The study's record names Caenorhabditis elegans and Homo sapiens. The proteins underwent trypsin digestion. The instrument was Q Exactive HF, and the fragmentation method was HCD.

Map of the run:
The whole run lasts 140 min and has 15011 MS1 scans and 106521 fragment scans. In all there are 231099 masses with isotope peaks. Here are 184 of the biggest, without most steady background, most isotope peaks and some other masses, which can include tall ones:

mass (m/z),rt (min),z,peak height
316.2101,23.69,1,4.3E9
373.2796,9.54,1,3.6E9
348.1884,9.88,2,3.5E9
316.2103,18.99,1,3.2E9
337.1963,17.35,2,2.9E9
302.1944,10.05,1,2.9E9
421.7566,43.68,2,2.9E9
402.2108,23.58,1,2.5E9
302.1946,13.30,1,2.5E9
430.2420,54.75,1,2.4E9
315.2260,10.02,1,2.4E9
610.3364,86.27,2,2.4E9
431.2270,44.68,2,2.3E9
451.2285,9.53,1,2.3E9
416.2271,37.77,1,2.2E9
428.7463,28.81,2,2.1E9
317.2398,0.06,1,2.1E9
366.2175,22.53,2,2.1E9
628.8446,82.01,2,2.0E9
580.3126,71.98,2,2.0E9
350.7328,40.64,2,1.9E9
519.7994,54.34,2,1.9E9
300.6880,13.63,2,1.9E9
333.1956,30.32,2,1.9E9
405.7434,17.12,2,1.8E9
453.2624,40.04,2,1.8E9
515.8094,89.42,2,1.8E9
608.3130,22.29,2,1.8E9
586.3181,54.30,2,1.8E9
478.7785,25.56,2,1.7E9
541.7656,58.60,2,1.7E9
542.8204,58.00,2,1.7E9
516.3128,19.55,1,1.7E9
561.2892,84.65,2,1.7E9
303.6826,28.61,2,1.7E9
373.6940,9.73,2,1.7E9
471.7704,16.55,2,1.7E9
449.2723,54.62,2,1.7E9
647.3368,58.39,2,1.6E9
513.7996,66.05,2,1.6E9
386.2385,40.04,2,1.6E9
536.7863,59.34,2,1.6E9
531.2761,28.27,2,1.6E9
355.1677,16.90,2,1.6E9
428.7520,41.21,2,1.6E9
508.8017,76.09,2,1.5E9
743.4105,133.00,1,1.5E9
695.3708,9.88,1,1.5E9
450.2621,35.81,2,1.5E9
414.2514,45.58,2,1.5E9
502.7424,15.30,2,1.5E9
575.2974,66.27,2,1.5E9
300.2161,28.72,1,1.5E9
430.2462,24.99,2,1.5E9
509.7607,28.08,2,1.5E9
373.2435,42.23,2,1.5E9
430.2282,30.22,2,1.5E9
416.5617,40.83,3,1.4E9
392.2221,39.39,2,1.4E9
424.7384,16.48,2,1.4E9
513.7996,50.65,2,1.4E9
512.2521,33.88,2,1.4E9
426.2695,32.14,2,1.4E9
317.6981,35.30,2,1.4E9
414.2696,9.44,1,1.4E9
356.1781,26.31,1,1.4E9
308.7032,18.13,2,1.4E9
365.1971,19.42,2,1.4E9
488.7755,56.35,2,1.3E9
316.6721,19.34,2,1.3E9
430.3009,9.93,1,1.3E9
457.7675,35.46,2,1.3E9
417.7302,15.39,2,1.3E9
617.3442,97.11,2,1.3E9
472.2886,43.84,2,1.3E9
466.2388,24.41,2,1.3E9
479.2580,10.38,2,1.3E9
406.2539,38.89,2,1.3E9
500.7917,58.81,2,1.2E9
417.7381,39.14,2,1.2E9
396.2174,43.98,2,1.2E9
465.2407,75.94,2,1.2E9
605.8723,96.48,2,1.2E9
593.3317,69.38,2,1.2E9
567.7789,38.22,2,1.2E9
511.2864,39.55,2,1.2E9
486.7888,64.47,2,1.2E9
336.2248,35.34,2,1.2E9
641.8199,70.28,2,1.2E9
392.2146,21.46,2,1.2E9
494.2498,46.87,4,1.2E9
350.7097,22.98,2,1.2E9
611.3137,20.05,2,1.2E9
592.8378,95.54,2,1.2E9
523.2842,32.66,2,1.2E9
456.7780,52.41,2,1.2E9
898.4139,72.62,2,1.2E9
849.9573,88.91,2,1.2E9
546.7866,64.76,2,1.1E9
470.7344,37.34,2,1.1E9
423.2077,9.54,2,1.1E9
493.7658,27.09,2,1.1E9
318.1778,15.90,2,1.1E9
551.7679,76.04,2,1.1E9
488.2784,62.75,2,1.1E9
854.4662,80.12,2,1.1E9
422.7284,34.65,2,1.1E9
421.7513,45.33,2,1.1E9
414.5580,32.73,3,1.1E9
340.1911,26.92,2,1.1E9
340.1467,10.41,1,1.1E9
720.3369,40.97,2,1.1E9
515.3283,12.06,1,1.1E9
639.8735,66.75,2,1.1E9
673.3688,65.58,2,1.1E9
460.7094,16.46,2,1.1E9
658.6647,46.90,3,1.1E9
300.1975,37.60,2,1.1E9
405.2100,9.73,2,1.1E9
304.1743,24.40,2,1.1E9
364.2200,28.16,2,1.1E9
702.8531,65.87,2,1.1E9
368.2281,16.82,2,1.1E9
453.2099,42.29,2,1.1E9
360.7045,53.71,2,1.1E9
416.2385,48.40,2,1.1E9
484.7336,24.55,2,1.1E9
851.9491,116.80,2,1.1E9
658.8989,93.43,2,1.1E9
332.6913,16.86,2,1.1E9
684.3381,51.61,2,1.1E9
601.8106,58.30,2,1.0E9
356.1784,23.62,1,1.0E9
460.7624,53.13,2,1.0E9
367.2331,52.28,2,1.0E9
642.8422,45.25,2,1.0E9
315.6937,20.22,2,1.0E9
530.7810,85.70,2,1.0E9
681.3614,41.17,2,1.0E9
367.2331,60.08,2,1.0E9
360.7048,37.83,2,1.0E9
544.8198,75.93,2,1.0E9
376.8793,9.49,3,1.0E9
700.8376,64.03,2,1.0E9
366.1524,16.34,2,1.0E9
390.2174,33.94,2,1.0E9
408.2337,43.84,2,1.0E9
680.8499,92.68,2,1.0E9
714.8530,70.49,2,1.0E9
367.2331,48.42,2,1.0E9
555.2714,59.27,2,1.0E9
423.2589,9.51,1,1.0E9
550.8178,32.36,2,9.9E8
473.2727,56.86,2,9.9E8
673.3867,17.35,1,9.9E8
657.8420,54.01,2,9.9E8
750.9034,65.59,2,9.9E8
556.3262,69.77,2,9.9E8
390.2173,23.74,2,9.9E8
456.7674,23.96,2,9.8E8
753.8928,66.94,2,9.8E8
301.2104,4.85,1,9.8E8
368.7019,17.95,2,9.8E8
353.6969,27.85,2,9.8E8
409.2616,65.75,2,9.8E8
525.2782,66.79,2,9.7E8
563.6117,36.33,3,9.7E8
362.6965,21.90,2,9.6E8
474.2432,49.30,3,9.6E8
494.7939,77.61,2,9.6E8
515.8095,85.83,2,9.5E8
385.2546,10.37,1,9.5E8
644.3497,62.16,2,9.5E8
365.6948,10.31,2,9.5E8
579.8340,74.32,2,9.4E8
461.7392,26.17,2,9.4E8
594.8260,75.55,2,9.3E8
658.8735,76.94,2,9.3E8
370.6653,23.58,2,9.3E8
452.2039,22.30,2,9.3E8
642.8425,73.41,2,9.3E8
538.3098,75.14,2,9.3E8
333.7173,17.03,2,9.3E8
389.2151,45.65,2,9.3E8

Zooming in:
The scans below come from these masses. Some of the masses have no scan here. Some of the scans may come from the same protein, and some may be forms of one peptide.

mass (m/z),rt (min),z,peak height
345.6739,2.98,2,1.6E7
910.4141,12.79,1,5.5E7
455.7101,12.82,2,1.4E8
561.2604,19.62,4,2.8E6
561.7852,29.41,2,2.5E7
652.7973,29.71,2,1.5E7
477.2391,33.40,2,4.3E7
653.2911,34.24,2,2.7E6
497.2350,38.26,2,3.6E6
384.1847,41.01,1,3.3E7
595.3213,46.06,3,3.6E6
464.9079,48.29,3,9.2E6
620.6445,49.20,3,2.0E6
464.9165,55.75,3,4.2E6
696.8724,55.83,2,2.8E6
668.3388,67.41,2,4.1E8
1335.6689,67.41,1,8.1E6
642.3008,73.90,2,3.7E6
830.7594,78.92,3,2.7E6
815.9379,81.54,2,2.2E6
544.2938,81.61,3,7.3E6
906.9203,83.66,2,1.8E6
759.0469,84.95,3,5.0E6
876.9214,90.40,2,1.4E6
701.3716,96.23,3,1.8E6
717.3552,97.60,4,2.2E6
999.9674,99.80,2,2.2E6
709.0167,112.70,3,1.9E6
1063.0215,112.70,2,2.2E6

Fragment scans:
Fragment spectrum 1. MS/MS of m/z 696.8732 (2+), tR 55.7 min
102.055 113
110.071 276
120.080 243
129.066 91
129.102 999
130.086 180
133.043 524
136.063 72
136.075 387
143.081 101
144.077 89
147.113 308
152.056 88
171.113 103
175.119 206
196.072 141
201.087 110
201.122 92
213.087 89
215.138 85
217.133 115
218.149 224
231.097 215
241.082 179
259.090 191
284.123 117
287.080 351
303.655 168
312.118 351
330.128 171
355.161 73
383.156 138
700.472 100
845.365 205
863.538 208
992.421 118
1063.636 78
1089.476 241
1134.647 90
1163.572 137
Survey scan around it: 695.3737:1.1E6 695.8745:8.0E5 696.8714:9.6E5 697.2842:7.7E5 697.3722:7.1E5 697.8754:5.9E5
Top hit: EEAAEYAK[Carbamidomethyl]LLAK
Est. probability: 70%
Also possible: none of these, 30%
What each peak is: y1 at 147.113; y2 at 218.149; y6 at 700.472; y7 at 863.538; y10 at 1134.647; b2 at 259.090; b3 at 330.128; y1-H2O at 129.102; y1-NH3 at 130.086; y2-NH3 at 201.122; b2-H2O at 241.082; b3-H2O at 312.118; b4-H2O at 383.156; a1 at 102.055; a2 at 231.097; imm(Y) at 136.075

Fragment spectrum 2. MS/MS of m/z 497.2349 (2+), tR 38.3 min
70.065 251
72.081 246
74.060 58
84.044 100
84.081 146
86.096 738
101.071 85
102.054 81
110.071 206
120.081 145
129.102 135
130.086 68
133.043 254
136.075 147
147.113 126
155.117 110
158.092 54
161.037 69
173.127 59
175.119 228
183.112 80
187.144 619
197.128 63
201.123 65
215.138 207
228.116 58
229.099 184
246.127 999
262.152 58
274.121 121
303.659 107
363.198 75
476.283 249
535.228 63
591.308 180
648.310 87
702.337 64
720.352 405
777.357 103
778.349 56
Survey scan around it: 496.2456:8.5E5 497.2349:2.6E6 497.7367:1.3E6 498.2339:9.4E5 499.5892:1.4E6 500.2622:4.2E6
Top hit: C[Carbamidomethyl]LEDLTSR
Est. probability: 99%
Also possible: none close
What each peak is: y1 at 175.119; y2 at 262.152; y3 at 363.198; y4 at 476.283; y5 at 591.308; y6 at 720.352; b2 at 274.121; y1-NH3 at 158.092; y6-H2O at 702.337; a1 at 133.043; a2 at 246.127; int LT-CO at 187.144; int LT-H2O at 197.128; int LT at 215.138; imm(T) at 74.060; imm(E-H2O) at 84.044; imm(L/I) at 86.096; imm(E) at 102.054

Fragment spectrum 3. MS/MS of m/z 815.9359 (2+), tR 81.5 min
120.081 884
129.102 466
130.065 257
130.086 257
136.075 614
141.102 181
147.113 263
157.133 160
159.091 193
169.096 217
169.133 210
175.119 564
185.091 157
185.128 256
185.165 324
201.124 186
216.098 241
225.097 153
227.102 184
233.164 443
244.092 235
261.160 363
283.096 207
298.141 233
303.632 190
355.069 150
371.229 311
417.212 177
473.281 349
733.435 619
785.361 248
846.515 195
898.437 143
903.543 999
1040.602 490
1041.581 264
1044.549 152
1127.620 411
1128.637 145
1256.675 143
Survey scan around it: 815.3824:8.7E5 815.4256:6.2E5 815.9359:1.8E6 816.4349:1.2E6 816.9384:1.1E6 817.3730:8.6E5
Top hit: LFNESHGIFLGLQR
Est. probability: 99%
Also possible: none close
What each peak is: y1 at 175.119; y4 at 473.281; y6 at 733.435; y7 at 846.515; y8 at 903.543; y9 at 1040.602; y10 at 1127.620; y11 at 1256.675; b2 at 261.160; b7 at 785.361; b8 at 898.437; a2 at 233.164; int NE-CO at 216.098; int SH at 225.097; int NE at 244.092; imm(F) at 120.081

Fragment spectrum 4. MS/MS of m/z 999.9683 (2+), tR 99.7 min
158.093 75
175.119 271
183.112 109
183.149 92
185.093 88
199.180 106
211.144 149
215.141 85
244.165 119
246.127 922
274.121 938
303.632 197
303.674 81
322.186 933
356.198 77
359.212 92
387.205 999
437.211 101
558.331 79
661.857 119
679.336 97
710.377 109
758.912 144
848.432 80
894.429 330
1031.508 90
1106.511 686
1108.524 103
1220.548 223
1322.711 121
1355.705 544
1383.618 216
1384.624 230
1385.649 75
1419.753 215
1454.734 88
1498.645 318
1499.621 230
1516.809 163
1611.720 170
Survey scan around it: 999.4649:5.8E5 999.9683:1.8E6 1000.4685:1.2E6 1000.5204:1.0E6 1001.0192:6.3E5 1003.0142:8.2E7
Top hit: no confident match

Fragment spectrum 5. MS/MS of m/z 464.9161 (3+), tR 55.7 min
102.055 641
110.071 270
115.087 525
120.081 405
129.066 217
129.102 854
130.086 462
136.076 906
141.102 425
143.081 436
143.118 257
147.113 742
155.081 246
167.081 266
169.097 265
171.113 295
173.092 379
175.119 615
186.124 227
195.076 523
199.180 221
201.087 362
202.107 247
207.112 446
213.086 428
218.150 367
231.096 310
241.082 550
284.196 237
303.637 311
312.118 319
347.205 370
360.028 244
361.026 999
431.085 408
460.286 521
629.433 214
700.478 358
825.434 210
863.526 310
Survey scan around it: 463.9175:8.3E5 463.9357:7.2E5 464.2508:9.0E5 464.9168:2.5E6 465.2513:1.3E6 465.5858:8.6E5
Top hit: EEAAEYAK[Carbamidomethyl]LLAK
Est. probability: 40%
Also possible: none of these, 60%
What each peak is: y1 at 147.113; y2 at 218.150; y5 at 629.433; y6 at 700.478; y7 at 863.526; y1-H2O at 129.102; y1-NH3 at 130.086; b2-H2O at 241.082; b3-H2O at 312.118; a1 at 102.055; a2 at 231.096; imm(Y) at 136.076

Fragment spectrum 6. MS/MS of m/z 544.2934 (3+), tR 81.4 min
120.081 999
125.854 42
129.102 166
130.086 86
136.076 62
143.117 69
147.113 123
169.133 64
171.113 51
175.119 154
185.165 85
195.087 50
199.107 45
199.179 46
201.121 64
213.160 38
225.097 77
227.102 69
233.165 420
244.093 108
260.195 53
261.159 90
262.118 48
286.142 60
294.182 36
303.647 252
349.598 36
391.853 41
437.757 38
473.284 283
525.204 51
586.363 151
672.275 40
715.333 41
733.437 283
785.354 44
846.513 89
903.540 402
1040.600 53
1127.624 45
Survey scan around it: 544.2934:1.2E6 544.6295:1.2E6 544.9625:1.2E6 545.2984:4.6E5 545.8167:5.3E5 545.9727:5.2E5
Same neutral mass as scan 3, at another charge and at about the same time. The peaks in common include that scan's b7, y1, y4, y6, y7, y8, y9 and y10.
Top hit: LFNESHGIFLGLQR
Est. probability: 99%
Also possible: none close
What each peak is: y1 at 175.119; y4 at 473.284; y5 at 586.363; y6 at 733.437; y7 at 846.513; y8 at 903.540; y9 at 1040.600; y10 at 1127.624; b2 at 261.159; b7 at 785.354; a2 at 233.165; int GI-CO at 143.117; int GI at 171.113; int HG at 195.087; int SH at 225.097; int NE at 244.093; int FN at 262.118; imm(F) at 120.081

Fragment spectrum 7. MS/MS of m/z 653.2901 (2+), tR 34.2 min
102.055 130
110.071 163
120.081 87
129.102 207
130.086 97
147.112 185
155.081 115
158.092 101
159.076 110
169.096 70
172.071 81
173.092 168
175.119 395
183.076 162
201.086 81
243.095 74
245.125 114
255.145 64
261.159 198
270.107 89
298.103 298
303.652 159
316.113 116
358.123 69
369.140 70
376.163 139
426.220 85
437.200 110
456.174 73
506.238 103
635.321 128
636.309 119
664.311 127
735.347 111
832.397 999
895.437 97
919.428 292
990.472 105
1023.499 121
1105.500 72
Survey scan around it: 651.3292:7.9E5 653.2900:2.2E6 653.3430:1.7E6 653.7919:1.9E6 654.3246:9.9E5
Top hit: not identified

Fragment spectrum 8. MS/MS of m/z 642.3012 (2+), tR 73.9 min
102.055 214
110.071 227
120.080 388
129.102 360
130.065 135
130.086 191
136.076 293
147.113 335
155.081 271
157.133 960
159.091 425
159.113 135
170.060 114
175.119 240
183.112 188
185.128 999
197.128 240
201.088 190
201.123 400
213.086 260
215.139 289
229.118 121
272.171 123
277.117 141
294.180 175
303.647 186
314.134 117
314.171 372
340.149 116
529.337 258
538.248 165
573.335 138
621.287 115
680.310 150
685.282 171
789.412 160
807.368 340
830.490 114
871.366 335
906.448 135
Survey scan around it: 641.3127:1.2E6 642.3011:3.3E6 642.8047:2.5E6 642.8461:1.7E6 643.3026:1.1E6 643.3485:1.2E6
Top hit: LAEVWM[Oxidation]DEFK
Est. probability: 99%
Also possible: none close
What each peak is: y1 at 147.113; y2 at 294.180; y4 at 538.248; y5 at 685.282; y6 at 871.366; b2 at 185.128; b3 at 314.171; y1-H2O at 129.102; y1-NH3 at 130.086; y5-CH4SO at 621.287; y6-CH4SO at 807.368; a2 at 157.133; int AE at 201.088; int EV-CO at 201.123; int EV at 229.118; int EF at 277.117; imm(E) at 102.055; imm(F) at 120.080; imm(W) at 159.091

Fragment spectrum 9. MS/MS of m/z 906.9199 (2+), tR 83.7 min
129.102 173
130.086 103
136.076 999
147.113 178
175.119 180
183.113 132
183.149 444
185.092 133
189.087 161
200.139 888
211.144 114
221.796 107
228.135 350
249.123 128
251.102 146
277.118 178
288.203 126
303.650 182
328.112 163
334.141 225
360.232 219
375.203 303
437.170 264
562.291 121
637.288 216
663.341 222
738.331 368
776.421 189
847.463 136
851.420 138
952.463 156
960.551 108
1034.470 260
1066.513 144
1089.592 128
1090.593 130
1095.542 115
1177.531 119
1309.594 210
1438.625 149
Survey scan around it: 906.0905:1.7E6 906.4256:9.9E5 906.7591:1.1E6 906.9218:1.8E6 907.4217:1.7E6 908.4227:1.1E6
Top hit: not identified

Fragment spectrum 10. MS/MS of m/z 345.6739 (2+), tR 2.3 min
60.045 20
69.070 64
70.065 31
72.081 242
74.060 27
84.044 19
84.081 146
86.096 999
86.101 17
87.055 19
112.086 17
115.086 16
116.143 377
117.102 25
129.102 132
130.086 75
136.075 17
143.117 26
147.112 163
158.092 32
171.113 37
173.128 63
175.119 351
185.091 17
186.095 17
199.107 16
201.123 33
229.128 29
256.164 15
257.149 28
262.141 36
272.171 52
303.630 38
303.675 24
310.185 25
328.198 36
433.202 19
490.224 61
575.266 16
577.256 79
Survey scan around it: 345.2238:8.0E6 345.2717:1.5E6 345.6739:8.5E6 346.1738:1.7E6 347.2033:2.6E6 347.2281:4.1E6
Top hit: ISGGNDK
Est. probability: 98%
Also possible: none close
What each peak is: y1 at 147.112; y2 at 262.141; y4 at 433.202; y5 at 490.224; y6 at 577.256; b2 at 201.123; y1-H2O at 129.102; y1-NH3 at 130.086; a2 at 173.128; imm(S) at 60.045; imm(K-NH3) at 84.081; imm(L/I) at 86.096; imm(N) at 87.055

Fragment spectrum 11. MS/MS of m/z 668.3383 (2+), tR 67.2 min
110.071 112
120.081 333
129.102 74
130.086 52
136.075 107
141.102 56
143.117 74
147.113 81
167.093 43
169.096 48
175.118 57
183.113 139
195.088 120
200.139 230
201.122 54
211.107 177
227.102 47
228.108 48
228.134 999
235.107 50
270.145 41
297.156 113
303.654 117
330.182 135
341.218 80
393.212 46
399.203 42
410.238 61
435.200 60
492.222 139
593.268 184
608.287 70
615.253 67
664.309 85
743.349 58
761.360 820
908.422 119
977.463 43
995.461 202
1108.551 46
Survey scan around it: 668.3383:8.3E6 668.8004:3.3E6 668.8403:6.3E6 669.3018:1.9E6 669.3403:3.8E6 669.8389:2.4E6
Top hit: LNISFPATGC[Carbamidomethyl]QK
Est. probability: 99%
Also possible: none close
What each peak is: y1 at 147.113; y3 at 435.200; y4 at 492.222; y5 at 593.268; y6 at 664.309; y7 at 761.360; y8 at 908.422; y9 at 995.461; y10 at 1108.551; b2 at 228.134; b3 at 341.218; y1-H2O at 129.102; y1-NH3 at 130.086; y7-H2O at 743.349; b2-NH3 at 211.107; b4-H2O at 410.238; a2 at 200.139; int PA-CO at 141.102; int PA at 169.096; int IS-H2O at 183.113; int IS at 201.122; int SF at 235.107; int PAT at 270.145; int PATGC[Carbamidomethyl]Q at 615.253; imm(F) at 120.081

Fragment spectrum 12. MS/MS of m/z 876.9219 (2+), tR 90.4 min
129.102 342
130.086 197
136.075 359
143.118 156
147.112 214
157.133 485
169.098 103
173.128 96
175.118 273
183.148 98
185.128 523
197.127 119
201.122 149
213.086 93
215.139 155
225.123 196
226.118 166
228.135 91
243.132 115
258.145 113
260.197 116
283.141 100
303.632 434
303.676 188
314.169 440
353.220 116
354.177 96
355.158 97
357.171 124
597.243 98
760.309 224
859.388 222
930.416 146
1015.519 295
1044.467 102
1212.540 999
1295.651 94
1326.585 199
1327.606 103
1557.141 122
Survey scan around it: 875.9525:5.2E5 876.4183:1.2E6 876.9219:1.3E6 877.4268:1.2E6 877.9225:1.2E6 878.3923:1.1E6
Top hit: AIELNPANAVYFC[Carbamidomethyl]N[Deamidated]R
Est. probability: 98%
Also possible: none close
What each peak is: y1 at 175.118; y4 at 597.243; y5 at 760.309; y6 at 859.388; y7 at 930.416; y8 at 1044.467; y10 at 1212.540; y11 at 1326.585; b2 at 185.128; b3 at 314.169; a2 at 157.133; int PA at 169.098; int IE-CO at 215.139; int IE-H2O at 225.123; int LN at 228.135; int IE at 243.132; int NPA at 283.141; int PANA at 354.177; imm(Y) at 136.075

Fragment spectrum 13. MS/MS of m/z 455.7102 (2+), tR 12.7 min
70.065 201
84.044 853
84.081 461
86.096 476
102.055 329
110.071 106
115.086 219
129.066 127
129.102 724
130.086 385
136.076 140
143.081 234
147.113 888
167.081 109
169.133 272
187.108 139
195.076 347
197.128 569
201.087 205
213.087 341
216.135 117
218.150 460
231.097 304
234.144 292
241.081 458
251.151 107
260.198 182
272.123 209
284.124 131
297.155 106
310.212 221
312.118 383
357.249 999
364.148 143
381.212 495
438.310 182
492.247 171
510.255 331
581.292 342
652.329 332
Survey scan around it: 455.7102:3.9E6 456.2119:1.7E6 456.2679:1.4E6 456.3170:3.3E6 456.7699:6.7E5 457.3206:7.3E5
Top hit: EEAAEYAK
Est. probability: 99%
Also possible: none close
What each peak is: y1 at 147.113; y2 at 218.150; y3 at 381.212; y4 at 510.255; y5 at 581.292; y6 at 652.329; y1-H2O at 129.102; y1-NH3 at 130.086; y4-H2O at 492.247; b2-H2O at 241.081; b3-H2O at 312.118; a1 at 102.055; a2 at 231.097; int EAA at 272.123; int AEY at 364.148; imm(E-H2O) at 84.044; imm(K-NH3) at 84.081; imm(Y) at 136.076

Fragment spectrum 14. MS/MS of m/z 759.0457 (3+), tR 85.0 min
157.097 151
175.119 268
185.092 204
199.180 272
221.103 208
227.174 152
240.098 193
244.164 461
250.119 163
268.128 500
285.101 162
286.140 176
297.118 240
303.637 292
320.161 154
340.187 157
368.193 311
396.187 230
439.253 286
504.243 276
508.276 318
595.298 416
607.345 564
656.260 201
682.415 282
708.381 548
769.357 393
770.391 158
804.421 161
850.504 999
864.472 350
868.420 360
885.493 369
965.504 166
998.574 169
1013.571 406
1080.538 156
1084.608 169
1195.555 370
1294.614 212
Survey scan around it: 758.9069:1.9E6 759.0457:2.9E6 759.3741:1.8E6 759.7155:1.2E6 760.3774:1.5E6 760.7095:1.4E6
Top hit: HM[Oxidation]IEEIVLVDDASERDFLK
Est. probability: 90%
Also possible: none close
What each peak is: y8 at 965.504; y9 at 1080.538; y10 at 1195.555; y11 at 1294.614; b2 at 285.101; b5 at 656.260; b6 at 769.357; b7 at 868.420; b2-CH4SO at 221.103; b7-CH4SO at 804.421

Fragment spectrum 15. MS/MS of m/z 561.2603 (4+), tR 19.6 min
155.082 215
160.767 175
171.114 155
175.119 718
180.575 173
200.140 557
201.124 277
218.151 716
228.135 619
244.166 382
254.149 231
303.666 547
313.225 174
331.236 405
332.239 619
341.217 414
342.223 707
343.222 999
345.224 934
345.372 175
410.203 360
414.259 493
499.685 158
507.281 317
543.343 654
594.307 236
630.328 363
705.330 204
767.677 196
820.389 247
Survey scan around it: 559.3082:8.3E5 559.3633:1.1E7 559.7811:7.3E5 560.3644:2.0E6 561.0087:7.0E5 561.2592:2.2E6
Top hit: unknown

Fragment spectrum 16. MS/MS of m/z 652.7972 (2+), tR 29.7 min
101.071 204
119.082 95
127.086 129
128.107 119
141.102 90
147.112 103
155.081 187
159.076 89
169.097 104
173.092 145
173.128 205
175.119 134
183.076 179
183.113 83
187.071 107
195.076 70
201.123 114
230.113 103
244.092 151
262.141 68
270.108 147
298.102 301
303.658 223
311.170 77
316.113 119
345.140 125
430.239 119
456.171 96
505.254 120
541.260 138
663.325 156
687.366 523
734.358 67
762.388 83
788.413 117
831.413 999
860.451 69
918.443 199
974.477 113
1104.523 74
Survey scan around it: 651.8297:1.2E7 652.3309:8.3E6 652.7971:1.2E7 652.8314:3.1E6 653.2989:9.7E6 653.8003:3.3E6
Top hit: EADASPASAGIC[Carbamidomethyl]R
Est. probability: 99%
Also possible: none close
What each peak is: y1 at 175.119; y4 at 505.254; y6 at 663.325; y7 at 734.358; y8 at 831.413; y9 at 918.443; b3 at 316.113; b2-H2O at 183.076; b3-H2O at 298.102; b5-H2O at 456.171; a2 at 173.092; int PA-CO at 141.102; int AS at 159.076; int PA at 169.097; int AD at 187.071; int ASA at 230.113; int ADAS at 345.140

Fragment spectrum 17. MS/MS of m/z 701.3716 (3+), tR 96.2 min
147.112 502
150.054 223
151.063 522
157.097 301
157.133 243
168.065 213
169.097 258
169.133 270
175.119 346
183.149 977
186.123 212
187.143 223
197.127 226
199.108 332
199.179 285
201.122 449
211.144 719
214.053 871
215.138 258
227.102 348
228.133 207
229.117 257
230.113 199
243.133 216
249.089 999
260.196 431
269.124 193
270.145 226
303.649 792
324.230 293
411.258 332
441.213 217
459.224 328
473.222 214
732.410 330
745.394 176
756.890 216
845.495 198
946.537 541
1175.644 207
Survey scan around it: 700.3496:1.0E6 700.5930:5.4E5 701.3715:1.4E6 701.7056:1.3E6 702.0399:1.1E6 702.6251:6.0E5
Top hit: TM[Oxidation]PILSPGNTQTLTELELK
Est. probability: 90%
Also possible: none close
What each peak is: y1 at 147.112; y2 at 260.196; y6 at 732.410; y7 at 845.495; y8 at 946.537; y10 at 1175.644; b2 at 249.089; b4 at 459.224; y14-H2O^2 at 756.890; b4-H2O at 441.213; int PGN at 269.124; int PILS at 411.258; int TELE at 473.222

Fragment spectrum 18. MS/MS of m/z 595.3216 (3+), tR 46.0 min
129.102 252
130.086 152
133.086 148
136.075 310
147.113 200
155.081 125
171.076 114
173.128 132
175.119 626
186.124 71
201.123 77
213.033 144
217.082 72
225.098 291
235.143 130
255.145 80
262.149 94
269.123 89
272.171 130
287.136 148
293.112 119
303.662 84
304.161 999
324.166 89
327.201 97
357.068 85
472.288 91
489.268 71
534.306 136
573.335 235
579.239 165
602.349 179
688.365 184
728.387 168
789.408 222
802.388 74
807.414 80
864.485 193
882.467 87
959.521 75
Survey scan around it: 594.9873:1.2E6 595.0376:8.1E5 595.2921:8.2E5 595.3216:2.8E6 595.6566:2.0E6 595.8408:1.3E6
Top hit: KGEK[Carbamidomethyl]DIPGLTDTTVPR
Est. probability: 55%
Also possible: K[Carbamidomethyl]GEKDIPGLTDTTVPR, 10%; none of these, 35%
The peaks do not settle the modification site.
What each peak is for the leading candidate: y1 at 175.119; y2 at 272.171; y4 at 472.288; y5 at 573.335; y6 at 688.365; y7 at 789.408; y9 at 959.521; b2 at 186.124; b6 at 728.387; b8 at 882.467; y2-NH3 at 255.145

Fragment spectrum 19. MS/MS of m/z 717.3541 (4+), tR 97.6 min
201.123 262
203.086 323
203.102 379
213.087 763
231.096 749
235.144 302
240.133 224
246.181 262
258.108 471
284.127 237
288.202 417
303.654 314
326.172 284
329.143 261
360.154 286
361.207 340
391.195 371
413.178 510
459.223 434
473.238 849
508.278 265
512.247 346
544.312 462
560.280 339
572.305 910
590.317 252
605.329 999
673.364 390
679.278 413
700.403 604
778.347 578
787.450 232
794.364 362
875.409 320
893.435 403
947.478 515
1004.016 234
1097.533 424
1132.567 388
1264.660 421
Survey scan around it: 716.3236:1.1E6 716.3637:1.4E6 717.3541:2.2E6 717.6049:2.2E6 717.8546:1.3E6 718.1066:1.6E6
Top hit: MATEVAADALGEEWKGYVVRISGGNDK
Est. probability: 60%
Also possible: none of these, 40%
What each peak is: y12 at 1264.660; y17^2 at 947.478; y18^2 at 1004.016; y21^2 at 1132.567; b2 at 203.086

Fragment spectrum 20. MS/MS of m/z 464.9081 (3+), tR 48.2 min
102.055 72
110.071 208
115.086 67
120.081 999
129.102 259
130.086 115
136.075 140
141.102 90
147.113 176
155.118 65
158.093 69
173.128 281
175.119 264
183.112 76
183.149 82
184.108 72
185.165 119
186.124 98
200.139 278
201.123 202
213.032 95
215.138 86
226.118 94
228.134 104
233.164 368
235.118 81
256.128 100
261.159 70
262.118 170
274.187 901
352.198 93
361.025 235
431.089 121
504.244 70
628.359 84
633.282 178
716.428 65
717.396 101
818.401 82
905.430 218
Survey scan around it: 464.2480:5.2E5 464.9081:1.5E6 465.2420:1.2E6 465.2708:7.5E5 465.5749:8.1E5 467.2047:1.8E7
Top hit: LFNLSK[Carbamidomethyl]EDDVR
Est. probability: 75%
Also possible: none of these, 25%
What each peak is: y1 at 175.119; y2 at 274.187; y4 at 504.244; y5 at 633.282; y6 at 818.401; y7 at 905.430; b2 at 261.159; y1-NH3 at 158.093; a2 at 233.164; int LS-CO at 173.128; int LS-H2O at 183.112; int NL-CO at 200.139; int LS at 201.123; int NL at 228.134; int FN at 262.118; imm(E) at 102.055; imm(F) at 120.081

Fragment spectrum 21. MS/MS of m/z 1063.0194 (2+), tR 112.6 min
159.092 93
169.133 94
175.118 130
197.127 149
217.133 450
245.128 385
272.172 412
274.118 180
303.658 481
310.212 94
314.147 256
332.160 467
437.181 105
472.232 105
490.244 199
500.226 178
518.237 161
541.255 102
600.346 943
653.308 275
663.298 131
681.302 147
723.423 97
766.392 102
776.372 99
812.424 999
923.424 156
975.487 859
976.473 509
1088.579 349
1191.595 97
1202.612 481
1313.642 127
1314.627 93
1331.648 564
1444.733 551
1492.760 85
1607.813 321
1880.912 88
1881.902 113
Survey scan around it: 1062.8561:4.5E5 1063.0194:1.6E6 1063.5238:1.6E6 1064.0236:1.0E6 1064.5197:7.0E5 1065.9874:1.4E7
Top hit: PFSWYLENIYPDSQIPR
Est. probability: 99%
Also possible: none close
What each peak is: y1 at 175.118; y2 at 272.172; y5 at 600.346; y7 at 812.424; y8 at 975.487; y9 at 1088.579; y10 at 1202.612; y11 at 1331.648; y12 at 1444.733; y13 at 1607.813; y15 at 1880.912; b2 at 245.128; b3 at 332.160; b4 at 518.237; b5 at 681.302; b7 at 923.424; y11-NH3 at 1314.627; b3-H2O at 314.147; b4-H2O at 500.226; b5-H2O at 663.298; b6-H2O at 776.372; a2 at 217.133; a4 at 490.244; a5 at 653.308; int SW at 274.118; int SWY at 437.181; imm(W) at 159.092; y15 iso1 at 1881.902

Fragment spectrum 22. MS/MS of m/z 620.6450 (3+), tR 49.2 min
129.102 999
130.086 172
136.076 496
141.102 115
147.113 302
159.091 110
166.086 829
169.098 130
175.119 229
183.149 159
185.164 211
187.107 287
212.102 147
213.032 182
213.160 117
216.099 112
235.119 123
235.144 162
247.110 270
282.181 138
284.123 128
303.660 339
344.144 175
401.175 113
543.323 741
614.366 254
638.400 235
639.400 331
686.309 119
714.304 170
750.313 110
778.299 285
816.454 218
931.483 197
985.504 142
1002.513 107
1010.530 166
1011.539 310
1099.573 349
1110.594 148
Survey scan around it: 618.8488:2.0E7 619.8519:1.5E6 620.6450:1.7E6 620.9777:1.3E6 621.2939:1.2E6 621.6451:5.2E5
Top hit: VM[Oxidation]LGETNPADSK[Carboxymethyl]PGTIR
Est. probability: 40%
Also possible: none of these, 60%
What each peak is: y1 at 175.119; y5 at 543.323; y7 at 816.454; y8 at 931.483; y9 at 1002.513; y10 at 1099.573; b2 at 247.110; int PAD at 284.123

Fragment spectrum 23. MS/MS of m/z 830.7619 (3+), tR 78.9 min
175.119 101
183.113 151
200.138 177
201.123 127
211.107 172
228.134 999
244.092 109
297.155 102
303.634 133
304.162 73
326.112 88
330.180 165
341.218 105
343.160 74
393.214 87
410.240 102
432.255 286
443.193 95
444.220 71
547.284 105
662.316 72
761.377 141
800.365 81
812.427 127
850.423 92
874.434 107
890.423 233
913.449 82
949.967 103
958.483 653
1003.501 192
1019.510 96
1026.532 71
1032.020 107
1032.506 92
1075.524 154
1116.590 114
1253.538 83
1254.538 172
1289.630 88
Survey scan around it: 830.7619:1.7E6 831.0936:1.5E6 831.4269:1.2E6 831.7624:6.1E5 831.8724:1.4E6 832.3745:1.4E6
Top hit: LNISFPATGC[Carbamidomethyl]QK[Carbamidomethyl]LIEVDDERK
Est. probability: 75%
Also possible: none of these, 25%
What each peak is: y3 at 432.255; y4 at 547.284; y5 at 662.316; y6 at 761.377; y7 at 890.423; y8 at 1003.501; y9 at 1116.590; y14^2 at 874.434; y16^2 at 958.483; y17^2 at 1032.020; y18^2 at 1075.524; b2 at 228.134; b3 at 341.218; y16-NH3^2 at 949.967; b2-NH3 at 211.107; b4-H2O at 410.240; a2 at 200.138; int IS-H2O at 183.113; int IS at 201.123

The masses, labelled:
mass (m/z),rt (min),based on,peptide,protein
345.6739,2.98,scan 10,ISGGNDK,RPS6
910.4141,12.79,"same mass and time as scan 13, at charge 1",EEAAEYAK,RPS6
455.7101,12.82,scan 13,EEAAEYAK,RPS6
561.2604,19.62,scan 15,unassigned,-
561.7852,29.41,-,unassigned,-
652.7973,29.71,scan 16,EADASPASAGIC[Carbamidomethyl]R,NUP85
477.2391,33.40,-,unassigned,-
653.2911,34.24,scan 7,unassigned,-
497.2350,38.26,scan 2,C[Carbamidomethyl]LEDLTSR,NUP85
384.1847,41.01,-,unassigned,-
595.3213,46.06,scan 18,KGEK[Carbamidomethyl]DIPGLTDTTVPR (uncertain),"RPS6, if the peptide is right"
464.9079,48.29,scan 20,LFNLSK[Carbamidomethyl]EDDVR (uncertain),"RPS6, if the peptide is right"
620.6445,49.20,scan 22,VM[Oxidation]LGETNPADSK[Carboxymethyl]PGTIR (only a guess),"NME2 (or a close relative), if the peptide is right"
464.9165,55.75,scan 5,EEAAEYAK[Carbamidomethyl]LLAK (only a guess),"RPS6, if the peptide is right"
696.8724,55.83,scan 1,EEAAEYAK[Carbamidomethyl]LLAK (uncertain),"RPS6, if the peptide is right"
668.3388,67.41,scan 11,LNISFPATGC[Carbamidomethyl]QK,RPS6
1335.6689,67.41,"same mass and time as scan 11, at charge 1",LNISFPATGC[Carbamidomethyl]QK,RPS6
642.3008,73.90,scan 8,LAEVWM[Oxidation]DEFK,GALNT1 (or a close relative)
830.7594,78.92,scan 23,LNISFPATGC[Carbamidomethyl]QK[Carbamidomethyl]LIEVDDERK (uncertain),"RPS6, if the peptide is right"
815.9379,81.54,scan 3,LFNESHGIFLGLQR,NUP85
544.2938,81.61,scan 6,LFNESHGIFLGLQR,NUP85
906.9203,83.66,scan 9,unassigned,-
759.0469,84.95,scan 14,HM[Oxidation]IEEIVLVDDASERDFLK,GALNT1
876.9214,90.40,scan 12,AIELNPANAVYFC[Carbamidomethyl]N[Deamidated]R,SGTA
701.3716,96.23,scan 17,TM[Oxidation]PILSPGNTQTLTELELK,NUP85
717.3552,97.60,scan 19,MATEVAADALGEEWKGYVVRISGGNDK (uncertain),"RPS6, if the peptide is right"
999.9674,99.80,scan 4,unassigned,-
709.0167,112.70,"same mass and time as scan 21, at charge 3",PFSWYLENIYPDSQIPR,GALNT1 (or a close relative)
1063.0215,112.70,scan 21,PFSWYLENIYPDSQIPR,GALNT1 (or a close relative)

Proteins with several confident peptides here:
- Scans 2, 3, 6, 16 and 17: 4 peptides of Nuclear pore complex protein Nup85 (NUP85, Q9BW27, Homo sapiens). These scans cover residues 71-84, 219-231, 239-257 and 603-610 of its 656 residues.
- Scans 8, 14 and 21: 3 peptides of Polypeptide N-acetylgalactosaminyltransferase 1 (GALNT1, Q10472, Homo sapiens). These scans cover residues 146-164, 369-378 and 410-426 of its 559 residues. 2 of the peptides could also come from a close relative.
- Scans 10, 11 and 13: 3 peptides of Small ribosomal subunit protein eS6 (RPS6, P62753, Homo sapiens). These scans cover residues 3-14, 52-58 and 204-211 of its 249 residues. Scans 1, 5, 18, 19, 20 and 23 may belong here too.